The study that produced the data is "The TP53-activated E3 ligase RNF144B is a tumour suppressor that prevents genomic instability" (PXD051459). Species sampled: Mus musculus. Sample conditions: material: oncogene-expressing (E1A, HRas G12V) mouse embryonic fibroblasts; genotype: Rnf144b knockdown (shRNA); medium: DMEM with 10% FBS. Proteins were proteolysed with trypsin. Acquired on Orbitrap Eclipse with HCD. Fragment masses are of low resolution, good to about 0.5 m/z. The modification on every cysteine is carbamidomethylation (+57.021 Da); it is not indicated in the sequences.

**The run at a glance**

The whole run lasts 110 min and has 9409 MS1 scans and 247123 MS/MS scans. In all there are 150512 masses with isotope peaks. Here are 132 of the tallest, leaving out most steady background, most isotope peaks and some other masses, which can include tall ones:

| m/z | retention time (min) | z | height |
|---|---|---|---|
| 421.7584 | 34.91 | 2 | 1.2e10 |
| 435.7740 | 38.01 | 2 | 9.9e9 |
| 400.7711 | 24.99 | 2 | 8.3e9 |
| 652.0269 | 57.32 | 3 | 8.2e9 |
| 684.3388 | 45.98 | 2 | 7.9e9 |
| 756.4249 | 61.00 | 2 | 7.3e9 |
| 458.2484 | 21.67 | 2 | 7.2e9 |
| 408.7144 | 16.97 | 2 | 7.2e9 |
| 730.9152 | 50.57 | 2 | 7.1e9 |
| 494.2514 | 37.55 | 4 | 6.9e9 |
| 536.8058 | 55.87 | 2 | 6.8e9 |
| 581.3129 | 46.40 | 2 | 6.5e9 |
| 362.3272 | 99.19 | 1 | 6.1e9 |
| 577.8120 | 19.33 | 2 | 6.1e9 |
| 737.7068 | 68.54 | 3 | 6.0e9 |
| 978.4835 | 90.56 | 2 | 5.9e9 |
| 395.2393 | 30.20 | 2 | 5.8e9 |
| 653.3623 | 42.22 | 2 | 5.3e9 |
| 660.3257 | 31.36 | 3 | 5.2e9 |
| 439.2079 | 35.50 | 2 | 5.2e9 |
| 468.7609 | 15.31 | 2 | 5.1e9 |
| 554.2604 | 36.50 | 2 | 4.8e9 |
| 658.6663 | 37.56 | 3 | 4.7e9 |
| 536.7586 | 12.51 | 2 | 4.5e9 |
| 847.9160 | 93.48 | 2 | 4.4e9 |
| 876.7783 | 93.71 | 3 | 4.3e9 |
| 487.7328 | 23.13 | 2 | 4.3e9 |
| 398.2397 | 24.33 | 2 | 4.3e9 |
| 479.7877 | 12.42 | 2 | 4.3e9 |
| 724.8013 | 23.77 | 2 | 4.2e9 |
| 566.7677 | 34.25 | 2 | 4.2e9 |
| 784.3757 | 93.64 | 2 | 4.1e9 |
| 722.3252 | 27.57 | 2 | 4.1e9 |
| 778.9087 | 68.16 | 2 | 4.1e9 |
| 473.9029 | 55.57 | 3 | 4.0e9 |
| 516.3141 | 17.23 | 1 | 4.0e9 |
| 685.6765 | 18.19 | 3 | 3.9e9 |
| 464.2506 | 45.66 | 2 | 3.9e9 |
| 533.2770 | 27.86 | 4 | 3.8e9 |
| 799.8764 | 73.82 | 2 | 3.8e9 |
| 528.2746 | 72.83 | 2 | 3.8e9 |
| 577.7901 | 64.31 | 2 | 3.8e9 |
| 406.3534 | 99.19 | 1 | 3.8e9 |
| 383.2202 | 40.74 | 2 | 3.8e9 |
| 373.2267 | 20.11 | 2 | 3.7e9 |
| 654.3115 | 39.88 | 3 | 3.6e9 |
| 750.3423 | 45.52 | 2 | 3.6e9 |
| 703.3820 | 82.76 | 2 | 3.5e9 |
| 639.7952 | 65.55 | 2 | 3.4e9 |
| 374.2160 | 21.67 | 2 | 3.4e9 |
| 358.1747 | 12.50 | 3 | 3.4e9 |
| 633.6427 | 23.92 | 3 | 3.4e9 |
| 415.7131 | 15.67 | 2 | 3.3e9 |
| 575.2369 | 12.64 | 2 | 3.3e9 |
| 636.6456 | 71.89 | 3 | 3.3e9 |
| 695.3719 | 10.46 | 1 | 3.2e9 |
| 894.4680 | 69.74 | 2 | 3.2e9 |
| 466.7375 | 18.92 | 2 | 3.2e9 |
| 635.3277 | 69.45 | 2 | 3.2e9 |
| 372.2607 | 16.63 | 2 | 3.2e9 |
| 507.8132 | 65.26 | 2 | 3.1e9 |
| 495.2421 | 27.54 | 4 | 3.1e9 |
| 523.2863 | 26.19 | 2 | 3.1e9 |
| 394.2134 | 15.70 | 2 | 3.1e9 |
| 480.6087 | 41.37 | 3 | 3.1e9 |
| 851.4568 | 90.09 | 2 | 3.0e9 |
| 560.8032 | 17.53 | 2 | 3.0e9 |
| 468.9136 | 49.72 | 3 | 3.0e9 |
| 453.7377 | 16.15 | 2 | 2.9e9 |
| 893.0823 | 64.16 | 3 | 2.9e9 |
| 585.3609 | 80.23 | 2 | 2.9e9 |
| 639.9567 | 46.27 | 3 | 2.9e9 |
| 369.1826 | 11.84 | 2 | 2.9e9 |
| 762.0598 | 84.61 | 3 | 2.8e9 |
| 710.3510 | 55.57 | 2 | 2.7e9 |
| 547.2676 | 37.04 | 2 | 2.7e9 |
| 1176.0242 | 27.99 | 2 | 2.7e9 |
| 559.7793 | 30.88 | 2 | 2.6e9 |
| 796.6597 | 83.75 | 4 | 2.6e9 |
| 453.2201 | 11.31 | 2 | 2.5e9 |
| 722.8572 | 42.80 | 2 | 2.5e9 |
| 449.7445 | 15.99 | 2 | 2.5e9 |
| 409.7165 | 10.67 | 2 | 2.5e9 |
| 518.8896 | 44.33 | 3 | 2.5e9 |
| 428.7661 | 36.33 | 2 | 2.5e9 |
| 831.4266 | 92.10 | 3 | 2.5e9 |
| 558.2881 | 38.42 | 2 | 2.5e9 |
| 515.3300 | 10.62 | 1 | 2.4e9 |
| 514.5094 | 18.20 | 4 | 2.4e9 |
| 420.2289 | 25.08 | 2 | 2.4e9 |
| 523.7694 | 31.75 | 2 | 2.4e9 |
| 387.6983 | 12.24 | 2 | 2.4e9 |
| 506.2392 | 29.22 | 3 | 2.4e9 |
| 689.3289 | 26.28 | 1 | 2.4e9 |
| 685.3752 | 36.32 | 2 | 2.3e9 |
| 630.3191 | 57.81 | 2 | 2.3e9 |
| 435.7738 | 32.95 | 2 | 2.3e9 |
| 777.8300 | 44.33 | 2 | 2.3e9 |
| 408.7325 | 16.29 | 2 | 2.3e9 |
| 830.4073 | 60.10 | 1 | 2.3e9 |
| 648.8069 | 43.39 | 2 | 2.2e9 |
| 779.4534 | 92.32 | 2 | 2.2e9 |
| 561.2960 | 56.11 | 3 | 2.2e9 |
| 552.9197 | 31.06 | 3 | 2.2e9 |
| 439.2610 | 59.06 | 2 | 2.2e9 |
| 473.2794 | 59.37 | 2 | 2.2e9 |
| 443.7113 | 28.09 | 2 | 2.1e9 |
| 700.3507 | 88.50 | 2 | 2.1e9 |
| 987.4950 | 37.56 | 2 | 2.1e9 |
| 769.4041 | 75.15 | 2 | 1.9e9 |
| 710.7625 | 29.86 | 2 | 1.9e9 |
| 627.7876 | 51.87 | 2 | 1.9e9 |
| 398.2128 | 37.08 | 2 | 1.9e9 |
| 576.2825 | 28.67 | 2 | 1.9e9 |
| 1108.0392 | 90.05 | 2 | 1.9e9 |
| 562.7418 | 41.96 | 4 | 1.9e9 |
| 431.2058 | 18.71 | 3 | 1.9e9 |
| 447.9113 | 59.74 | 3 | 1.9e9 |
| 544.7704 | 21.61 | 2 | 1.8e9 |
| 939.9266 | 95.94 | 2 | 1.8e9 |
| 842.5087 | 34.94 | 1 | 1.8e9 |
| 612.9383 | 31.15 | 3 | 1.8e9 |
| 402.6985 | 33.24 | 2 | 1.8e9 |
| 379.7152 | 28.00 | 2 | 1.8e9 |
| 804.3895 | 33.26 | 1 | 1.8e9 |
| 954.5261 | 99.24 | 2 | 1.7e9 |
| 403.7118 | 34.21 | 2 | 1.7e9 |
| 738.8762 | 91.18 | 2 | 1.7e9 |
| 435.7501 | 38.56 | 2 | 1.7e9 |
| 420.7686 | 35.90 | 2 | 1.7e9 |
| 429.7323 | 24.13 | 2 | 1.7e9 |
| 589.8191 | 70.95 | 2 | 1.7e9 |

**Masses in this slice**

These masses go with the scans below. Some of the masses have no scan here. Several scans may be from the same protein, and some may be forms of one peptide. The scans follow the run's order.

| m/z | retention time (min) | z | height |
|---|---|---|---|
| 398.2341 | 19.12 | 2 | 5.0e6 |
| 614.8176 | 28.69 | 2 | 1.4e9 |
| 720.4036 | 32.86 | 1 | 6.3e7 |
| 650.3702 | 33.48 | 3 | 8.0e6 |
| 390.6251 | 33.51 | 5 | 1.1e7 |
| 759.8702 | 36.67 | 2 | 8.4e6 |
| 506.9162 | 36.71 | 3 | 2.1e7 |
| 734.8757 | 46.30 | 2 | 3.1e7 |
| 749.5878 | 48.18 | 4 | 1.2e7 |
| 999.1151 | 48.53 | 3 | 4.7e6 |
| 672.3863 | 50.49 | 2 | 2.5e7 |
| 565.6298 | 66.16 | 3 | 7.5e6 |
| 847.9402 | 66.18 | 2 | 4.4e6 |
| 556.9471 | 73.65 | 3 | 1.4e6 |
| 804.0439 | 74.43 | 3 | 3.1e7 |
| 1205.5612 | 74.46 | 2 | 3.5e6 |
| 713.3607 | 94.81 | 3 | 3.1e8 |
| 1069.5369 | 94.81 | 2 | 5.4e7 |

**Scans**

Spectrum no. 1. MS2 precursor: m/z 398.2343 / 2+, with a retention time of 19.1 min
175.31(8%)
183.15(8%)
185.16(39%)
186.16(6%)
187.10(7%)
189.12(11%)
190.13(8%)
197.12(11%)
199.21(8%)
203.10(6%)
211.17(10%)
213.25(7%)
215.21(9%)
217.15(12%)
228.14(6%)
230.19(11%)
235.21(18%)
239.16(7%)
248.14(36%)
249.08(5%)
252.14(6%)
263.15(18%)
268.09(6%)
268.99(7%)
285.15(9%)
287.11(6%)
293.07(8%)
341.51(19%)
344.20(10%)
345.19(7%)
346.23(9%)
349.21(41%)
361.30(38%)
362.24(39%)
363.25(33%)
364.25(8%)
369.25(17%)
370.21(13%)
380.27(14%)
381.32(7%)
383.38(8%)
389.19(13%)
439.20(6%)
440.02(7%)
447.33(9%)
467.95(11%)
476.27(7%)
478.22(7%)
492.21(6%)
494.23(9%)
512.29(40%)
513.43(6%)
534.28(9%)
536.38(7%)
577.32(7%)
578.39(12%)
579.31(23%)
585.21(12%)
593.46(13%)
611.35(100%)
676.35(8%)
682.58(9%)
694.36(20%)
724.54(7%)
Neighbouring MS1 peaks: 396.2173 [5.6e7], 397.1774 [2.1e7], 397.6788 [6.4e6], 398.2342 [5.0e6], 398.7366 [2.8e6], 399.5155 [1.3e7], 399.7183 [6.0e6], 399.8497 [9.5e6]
Labelled peaks: y2 +TK (248.14), y3 +T (349.21), y4 +Y (512.29), y5 +V (611.35), y6 +I (724.54), b2 +AI (185.16), b4 +VY (447.33), y2-H2O (230.19), y4-H2O (494.23), prec-H2O++ (389.19), y4 13C (513.43)
Suggested sequence: AIVYTTK (98%)
Protein: DNA-directed RNA polymerase I subunit RPA1 (Polr1a, O35134)

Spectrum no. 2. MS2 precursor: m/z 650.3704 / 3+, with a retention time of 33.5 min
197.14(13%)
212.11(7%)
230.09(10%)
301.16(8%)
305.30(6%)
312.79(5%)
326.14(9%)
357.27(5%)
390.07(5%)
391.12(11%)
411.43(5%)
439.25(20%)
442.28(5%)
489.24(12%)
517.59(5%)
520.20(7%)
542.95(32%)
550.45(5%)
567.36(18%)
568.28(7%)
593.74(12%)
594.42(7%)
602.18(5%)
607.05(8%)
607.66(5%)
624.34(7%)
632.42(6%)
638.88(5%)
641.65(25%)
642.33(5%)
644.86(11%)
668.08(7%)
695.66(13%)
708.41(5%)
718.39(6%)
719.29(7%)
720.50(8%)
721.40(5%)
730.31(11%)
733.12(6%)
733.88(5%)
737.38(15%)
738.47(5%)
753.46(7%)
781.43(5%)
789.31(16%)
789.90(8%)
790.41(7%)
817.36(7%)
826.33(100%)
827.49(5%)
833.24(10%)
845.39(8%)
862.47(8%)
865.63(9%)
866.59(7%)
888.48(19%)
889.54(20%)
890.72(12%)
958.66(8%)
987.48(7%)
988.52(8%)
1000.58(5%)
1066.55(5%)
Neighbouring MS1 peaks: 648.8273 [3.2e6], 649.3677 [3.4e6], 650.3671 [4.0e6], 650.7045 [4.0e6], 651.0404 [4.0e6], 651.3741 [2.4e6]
Labelled peaks: y3 +GTK (305.30), y4 +H (442.28), y6 +EF (718.39), y7 +A (789.31), y8 +V (888.48), y9 +V (987.48), y10++ +P (542.95), y11++ +K (607.05), y15++ (826.33), y16+++ +K (593.74), b6 (624.34), b7 +L (737.38), b8 +K (865.63), y2-H2O (230.09), b7 13C (738.47)
Suggested sequence: GLKPNNLKPVVAEFHGTK (99%)
Protein: Serotransferrin (TF, Q29443, Bos taurus), a common contaminant

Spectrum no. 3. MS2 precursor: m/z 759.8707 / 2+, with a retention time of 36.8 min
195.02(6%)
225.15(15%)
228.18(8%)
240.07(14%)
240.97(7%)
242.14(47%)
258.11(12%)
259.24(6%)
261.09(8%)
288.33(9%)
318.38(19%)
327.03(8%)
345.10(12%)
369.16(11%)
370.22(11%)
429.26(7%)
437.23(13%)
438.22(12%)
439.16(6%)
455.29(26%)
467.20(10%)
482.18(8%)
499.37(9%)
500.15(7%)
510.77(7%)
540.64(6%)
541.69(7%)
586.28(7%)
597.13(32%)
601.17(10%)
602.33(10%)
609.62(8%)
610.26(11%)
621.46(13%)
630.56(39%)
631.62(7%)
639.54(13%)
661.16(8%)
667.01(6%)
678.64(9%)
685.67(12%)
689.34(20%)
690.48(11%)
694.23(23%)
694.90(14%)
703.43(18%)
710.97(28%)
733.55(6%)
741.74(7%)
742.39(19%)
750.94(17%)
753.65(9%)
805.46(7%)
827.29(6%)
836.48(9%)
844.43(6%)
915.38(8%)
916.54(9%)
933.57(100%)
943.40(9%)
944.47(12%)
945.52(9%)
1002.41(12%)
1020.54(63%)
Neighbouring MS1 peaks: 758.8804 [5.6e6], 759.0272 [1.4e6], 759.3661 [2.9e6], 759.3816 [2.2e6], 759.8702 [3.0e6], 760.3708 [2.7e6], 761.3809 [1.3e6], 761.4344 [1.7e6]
Labelled peaks: y2 +NK (261.09), y4 +HG (455.29), y5 +F (602.33), y6 +S (689.34), y7 +F (836.48), y8 +P (933.57), y8++ (467.20), y9 +S (1020.54), y9++ (510.77), y11++ +QE (639.54), y12++ +Q (703.43), b2 +LQ (242.14), b3 +Q (370.22), b4 +E (499.37), b5 +S (586.28), y4-H2O (437.23), b2-NH3 (225.15), b4-NH3 (482.18), prec-H2O++ (750.94), y6 13C (690.48)
Suggested sequence: LQQESPFSFHGNK (99%)
Protein: Nuclear pore complex protein Nup50 (Nup50, Q9JIH2)

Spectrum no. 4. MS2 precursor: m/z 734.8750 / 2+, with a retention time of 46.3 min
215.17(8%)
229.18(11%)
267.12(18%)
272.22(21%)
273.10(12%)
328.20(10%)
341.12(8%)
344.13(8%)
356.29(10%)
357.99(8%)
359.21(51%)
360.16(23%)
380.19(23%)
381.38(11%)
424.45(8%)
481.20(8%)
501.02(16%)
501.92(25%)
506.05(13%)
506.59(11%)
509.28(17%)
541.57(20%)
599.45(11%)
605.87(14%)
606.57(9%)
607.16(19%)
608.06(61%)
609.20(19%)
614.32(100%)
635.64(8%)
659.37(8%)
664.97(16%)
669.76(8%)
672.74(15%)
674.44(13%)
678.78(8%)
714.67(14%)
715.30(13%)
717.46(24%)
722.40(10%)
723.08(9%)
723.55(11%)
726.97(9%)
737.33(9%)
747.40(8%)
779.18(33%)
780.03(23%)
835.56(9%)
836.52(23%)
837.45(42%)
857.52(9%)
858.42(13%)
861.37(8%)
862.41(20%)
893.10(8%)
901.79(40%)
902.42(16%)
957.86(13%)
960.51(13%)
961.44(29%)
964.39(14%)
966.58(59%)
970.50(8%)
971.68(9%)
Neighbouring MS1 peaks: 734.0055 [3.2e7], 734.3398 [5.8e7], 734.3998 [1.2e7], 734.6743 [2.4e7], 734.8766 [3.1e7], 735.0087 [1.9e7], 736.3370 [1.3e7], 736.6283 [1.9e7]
Labelled peaks: y3 +PDK (359.21), y6 +IQF (747.40), y7 +N (861.37), y8 +V (960.51), y11++ +EHE (678.78), b3 +LEH (380.19), b4 +E (509.28), b5 +V (608.06), b6 +N (722.40), b7 +I (835.56), y3-H2O (341.12), a2 (215.17), a4 (481.20), b5 13C (609.20)
Suggested sequence: LEHEVNIQFPDK (99%)
Protein: Vigilin (Hdlbp, Q8VDJ3)

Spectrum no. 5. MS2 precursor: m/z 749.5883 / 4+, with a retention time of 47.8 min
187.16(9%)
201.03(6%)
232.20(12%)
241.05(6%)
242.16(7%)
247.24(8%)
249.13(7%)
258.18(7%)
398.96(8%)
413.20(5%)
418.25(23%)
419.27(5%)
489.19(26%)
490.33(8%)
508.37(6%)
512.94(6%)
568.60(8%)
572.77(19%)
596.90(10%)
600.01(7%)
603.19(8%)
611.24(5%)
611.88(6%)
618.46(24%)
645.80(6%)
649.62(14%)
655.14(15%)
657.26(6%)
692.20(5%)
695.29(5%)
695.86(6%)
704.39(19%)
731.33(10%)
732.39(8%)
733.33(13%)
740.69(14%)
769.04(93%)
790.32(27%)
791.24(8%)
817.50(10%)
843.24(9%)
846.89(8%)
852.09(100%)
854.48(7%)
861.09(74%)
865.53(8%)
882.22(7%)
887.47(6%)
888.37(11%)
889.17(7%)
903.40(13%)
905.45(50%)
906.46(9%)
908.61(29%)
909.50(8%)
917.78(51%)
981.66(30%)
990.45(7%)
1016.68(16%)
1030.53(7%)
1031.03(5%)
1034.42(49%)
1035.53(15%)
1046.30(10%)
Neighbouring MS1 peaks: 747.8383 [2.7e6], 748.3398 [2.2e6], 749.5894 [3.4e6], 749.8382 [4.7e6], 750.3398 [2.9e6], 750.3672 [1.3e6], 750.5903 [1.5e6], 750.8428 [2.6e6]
Labelled peaks: y2 +GR (232.20), y4 +GE (418.25), y5 +A (489.19), y7 +DE (733.33), y8 +G (790.32), y9 +N[+0.9840] (905.45), y10 +E (1034.42), b12++ (704.39), b13++ +E (769.04), b14++ +P (817.50), b15++ +S (861.09), b17++ +IQ (981.66), b18++ +E (1046.30), b15-H2O++ (852.09), b16-H2O++ (908.61), b11++ or b17+++ (655.14), b16++ or y25+++ (917.78), y4 13C (419.27), y5 13C (490.33), y8 13C (791.24), y9 13C (906.46), y10 13C (1035.53)
Suggested sequence: FPDREENPVHSVEPSIQEN[+0.9840]GDEAGEGR (90%)
Protein: Vigilin (Hdlbp, Q8VDJ3)

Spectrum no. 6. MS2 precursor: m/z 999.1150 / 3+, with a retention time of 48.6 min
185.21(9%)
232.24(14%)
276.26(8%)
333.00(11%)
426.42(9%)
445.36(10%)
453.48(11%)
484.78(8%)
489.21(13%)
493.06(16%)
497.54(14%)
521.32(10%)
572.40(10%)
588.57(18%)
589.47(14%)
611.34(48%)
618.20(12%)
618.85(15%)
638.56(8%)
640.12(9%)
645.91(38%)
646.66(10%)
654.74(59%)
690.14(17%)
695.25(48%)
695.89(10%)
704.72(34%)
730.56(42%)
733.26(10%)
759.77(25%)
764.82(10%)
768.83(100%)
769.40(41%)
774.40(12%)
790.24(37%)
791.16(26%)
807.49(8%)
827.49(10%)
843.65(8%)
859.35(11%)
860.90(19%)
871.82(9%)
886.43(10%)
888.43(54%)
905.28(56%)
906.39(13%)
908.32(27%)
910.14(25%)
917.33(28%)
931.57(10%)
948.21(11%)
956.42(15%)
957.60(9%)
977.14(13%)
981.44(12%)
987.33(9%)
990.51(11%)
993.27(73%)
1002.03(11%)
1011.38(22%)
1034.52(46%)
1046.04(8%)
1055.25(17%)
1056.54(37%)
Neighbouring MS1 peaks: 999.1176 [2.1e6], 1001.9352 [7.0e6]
Same neutral mass as scan 5, in a different charge state. The peaks in common include scan 5's b15++, b17++, y2, y5, y7, y8, y9 and y10.
Labelled peaks: y2 +GR (232.24), y5 +AGE (489.21), y6 +E (618.20), y7 +D (733.26), y8 +G (790.24), y9 +N[+0.9840] (905.28), y10 +E (1034.52), y14++ (730.56), y18++ (956.42), b6 (774.40), b10++ (611.34), b12++ +SV (704.72), b13++ +E (768.83), b15++ +PS (860.90), b16++ +I (917.33), b17++ +Q (981.44), b11++ or b17+++ (654.74), prec-H2O+++ (993.27), y9 13C (906.39)
Suggested sequence: FPDREENPVHSVEPSIQEN[+0.9840]GDEAGEGR (90%)
Protein: Vigilin (Hdlbp, Q8VDJ3)

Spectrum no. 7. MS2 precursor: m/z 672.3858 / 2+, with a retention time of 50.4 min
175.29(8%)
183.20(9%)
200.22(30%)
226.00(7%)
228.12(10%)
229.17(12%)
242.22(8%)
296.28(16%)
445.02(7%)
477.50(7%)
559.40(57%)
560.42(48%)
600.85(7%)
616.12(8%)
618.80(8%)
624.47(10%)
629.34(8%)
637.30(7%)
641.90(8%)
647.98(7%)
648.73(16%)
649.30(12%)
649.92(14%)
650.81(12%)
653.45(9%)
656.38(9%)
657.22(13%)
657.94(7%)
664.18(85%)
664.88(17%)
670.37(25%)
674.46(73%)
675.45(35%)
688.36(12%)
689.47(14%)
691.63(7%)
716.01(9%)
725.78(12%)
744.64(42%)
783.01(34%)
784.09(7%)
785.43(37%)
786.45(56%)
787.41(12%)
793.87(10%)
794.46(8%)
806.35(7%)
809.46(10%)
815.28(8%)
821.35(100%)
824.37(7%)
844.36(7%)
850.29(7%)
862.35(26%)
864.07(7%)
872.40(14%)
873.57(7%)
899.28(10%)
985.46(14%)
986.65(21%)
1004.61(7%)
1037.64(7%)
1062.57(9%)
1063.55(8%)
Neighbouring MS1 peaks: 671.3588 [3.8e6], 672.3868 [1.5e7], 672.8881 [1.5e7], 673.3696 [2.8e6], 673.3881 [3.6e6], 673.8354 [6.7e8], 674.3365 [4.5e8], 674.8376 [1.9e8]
Labelled peaks: y5 (559.40), y6 +N[+0.9840] (674.46), b6 (670.37), b7 +N[+0.9840] (785.43), b8 +S (872.40), b9 +L (985.46), y2-H2O (228.12), y2-NH3 (229.17), y6-H2O (656.38), b6-NH3 (653.45), a2 (242.22), a8 (844.36), y6 13C (675.45), b8 13C (873.57)
Suggested sequence: RIALTDN[+0.9840]SLIAR (70%)
Protein: Large ribosomal subunit protein uL30 (Rpl7, P14148), if the peptide is right

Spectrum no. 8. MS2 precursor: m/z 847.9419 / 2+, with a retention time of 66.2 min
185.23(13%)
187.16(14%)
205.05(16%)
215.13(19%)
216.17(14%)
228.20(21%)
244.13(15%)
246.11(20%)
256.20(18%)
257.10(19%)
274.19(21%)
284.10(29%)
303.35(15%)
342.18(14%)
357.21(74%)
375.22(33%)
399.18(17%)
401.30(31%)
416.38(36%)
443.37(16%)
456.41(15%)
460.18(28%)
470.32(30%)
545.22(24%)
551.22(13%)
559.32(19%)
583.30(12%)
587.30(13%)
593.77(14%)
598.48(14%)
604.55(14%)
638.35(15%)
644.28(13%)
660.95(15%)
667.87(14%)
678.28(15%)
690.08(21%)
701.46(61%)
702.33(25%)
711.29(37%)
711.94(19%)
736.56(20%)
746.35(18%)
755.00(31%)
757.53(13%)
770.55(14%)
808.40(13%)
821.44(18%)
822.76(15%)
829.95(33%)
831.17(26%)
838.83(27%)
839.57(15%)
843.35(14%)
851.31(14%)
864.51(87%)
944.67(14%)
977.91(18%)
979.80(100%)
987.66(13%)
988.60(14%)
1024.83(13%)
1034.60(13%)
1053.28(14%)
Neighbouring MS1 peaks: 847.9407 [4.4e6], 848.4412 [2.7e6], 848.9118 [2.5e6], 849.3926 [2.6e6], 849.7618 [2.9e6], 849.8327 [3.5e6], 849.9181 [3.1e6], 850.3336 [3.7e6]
Labelled peaks: y2 +RK (303.35), y3 +L (416.38), y6 +GVE (701.46), y7 +Y (864.51), y8 +D (979.80), y10++ +VE (604.55), y11++ +L (660.95), y12++ +T (711.29), y13++ +S (755.00), b2 +WS (274.19), b3 +T (375.22), b5 +LV (587.30), b2-H2O (256.20), b3-H2O (357.21), b4-H2O (470.32), a2 (246.11), a5 (559.32), prec-H2O++ (838.83), y6 13C (702.33)
Suggested sequence: WSTLVEDYGVELRK (99%)
Protein: 26S proteasome non-ATPase regulatory subunit 12 (Psmd12, Q9D8W5)

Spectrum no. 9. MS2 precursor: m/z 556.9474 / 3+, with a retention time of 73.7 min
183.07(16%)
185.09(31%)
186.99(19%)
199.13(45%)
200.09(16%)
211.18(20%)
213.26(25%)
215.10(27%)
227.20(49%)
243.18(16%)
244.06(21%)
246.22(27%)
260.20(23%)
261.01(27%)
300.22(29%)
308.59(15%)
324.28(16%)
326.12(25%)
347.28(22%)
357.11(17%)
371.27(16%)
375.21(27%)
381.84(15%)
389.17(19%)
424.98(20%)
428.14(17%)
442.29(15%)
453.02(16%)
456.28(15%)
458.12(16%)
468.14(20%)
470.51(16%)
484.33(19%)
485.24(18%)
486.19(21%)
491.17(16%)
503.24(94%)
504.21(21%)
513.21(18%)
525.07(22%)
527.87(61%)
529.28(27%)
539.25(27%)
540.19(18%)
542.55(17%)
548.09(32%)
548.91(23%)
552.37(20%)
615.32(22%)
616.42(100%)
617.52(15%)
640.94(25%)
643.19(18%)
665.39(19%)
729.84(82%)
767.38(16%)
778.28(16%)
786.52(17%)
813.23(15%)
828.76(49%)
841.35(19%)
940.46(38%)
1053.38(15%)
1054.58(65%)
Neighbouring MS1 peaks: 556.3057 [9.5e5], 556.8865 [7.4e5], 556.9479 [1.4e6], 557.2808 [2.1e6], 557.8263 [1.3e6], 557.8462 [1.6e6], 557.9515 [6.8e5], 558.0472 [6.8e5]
Labelled peaks: y2 +AR (246.22), y3 +E (375.21), y4 +Q (503.24), y5 +L (616.42), y9 (1054.58), y9++ (527.87), y11++ +PE (640.94), b3 +GAM (260.20), b4 +E (389.17), b5 +P (486.19), b6 +E (615.32), b8 +PE (841.35), b9 +V (940.46), y4 13C (504.21), y5 13C (617.52)
Suggested sequence: GAMEPEPEVLLQEAR (99%)
Protein: Cytokine receptor-like factor 3 (Crlf3, Q9Z2L7)

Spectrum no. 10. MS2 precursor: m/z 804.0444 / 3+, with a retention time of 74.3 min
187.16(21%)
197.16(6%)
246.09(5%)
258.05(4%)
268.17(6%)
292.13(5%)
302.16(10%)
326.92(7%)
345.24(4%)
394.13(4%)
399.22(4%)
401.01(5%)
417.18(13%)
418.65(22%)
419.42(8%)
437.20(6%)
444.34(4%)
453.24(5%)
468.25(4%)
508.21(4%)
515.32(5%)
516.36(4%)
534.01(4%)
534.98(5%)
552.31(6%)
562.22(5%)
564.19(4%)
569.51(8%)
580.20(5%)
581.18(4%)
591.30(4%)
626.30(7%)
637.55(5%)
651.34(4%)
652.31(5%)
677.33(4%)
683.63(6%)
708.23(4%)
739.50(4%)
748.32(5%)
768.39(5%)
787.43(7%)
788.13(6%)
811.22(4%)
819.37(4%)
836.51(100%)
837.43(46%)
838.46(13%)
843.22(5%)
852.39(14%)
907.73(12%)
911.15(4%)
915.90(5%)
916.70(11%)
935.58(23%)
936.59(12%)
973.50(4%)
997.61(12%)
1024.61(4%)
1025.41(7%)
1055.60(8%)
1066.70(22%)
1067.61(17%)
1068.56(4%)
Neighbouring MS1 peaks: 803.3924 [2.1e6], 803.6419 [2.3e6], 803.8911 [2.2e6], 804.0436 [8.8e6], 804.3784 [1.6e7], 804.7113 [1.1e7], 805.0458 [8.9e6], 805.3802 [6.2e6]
Labelled peaks: y3 +VAR (345.24), y4 +V (444.34), y5 +A (515.32), y7 +SH (739.50), y8 +P (836.51), y9 +V (935.58), y10 +M (1066.70), y10++ (534.01), y11++ +A (569.51), y14++ +CYL (787.43), y15++ +E (852.39), y17++ +YQ (997.61), b2 +SV (187.16), b3 +D (302.16), b4 +D (417.18), b5 +Y (580.20), b6 +Q (708.23), b4-H2O (399.22), b5-H2O (562.22), b7-H2O (819.37), y9 13C (936.59), y10 13C (1067.61)
Suggested sequence: SVDDYQECYLAMVPSHAVVAR (99%)
Protein: Serotransferrin (TF, Q29443, Bos taurus), a common contaminant

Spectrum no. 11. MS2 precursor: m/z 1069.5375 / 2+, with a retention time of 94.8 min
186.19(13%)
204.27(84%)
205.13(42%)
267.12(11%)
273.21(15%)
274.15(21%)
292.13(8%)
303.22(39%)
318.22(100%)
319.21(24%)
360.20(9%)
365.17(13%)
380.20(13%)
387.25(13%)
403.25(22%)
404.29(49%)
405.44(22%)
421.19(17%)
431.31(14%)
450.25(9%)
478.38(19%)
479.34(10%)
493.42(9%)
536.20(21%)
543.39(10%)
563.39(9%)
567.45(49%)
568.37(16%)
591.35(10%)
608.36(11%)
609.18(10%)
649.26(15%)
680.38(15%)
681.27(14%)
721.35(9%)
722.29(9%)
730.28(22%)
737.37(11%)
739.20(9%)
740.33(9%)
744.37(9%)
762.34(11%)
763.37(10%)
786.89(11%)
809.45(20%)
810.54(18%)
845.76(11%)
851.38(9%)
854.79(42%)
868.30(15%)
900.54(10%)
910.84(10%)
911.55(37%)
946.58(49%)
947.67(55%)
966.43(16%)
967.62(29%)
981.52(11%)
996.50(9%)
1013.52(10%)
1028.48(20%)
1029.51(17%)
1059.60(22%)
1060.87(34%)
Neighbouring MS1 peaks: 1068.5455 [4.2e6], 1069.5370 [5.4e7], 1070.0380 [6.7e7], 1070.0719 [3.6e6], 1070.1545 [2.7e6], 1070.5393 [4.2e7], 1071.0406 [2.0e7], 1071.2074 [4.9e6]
Labelled peaks: y2 +GK (204.27), y3 +V (303.22), y4 +T (404.29), y5 +Y (567.45), y6 +I (680.38), y7 +E (809.45), y8 +H (946.58), y9 +I (1059.60), y14++ (854.79), y16++ +II (967.62), b3 +FGI (318.22), b4 +I (431.31), b5 +C (591.35), b6 +M (722.29), b7 +E (851.38), b8 +D (966.43), y2-H2O (186.19), y4-NH3 (387.25), a4 (403.25), a5 (563.39), prec-H2O++ (1060.87), y5 13C (568.37)
Suggested sequence: FGIICMEDLIHEIYTVGK (99%)
Protein: Large ribosomal subunit protein uL30 (Rpl7, P14148)

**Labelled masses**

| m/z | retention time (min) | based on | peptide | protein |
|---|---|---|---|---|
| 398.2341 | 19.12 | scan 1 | AIVYTTK | Polr1a |
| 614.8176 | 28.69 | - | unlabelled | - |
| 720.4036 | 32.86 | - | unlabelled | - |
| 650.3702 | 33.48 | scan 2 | GLKPNNLKPVVAEFHGTK | TF of Bos taurus, a contaminant |
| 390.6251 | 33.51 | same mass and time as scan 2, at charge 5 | GLKPNNLKPVVAEFHGTK | TF of Bos taurus, a contaminant |
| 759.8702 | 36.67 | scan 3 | LQQESPFSFHGNK | Nup50 |
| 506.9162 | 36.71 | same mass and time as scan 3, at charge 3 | LQQESPFSFHGNK | Nup50 |
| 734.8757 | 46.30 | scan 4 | LEHEVNIQFPDK | Hdlbp |
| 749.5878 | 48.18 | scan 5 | FPDREENPVHSVEPSIQEN[+0.9840]GDEAGEGR | Hdlbp |
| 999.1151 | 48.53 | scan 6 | FPDREENPVHSVEPSIQEN[+0.9840]GDEAGEGR | Hdlbp |
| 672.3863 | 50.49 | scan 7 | RIALTDN[+0.9840]SLIAR (uncertain) | Rpl7, if the peptide is right |
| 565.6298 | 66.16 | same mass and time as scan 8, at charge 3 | WSTLVEDYGVELRK | Psmd12 |
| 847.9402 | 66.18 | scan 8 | WSTLVEDYGVELRK | Psmd12 |
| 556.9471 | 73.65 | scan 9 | GAMEPEPEVLLQEAR | Crlf3 |
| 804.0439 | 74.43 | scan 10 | SVDDYQECYLAMVPSHAVVAR | TF of Bos taurus, a contaminant |
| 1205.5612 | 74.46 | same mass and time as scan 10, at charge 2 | SVDDYQECYLAMVPSHAVVAR | TF of Bos taurus, a contaminant |
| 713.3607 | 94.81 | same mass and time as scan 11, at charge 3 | FGIICMEDLIHEIYTVGK | Rpl7 |
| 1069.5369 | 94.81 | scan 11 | FGIICMEDLIHEIYTVGK | Rpl7 |

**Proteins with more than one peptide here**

- Scans 2 and 10: 2 peptides of Serotransferrin (TF, Q29443, Bos taurus), a common contaminant. These scans cover residues 89-106 and 257-277 of its 704 residues.
- Scans 4, 5 and 6: 2 peptides of Vigilin (Hdlbp, Q8VDJ3). These scans cover residues 909-935 and 1080-1091 of its 1268 residues.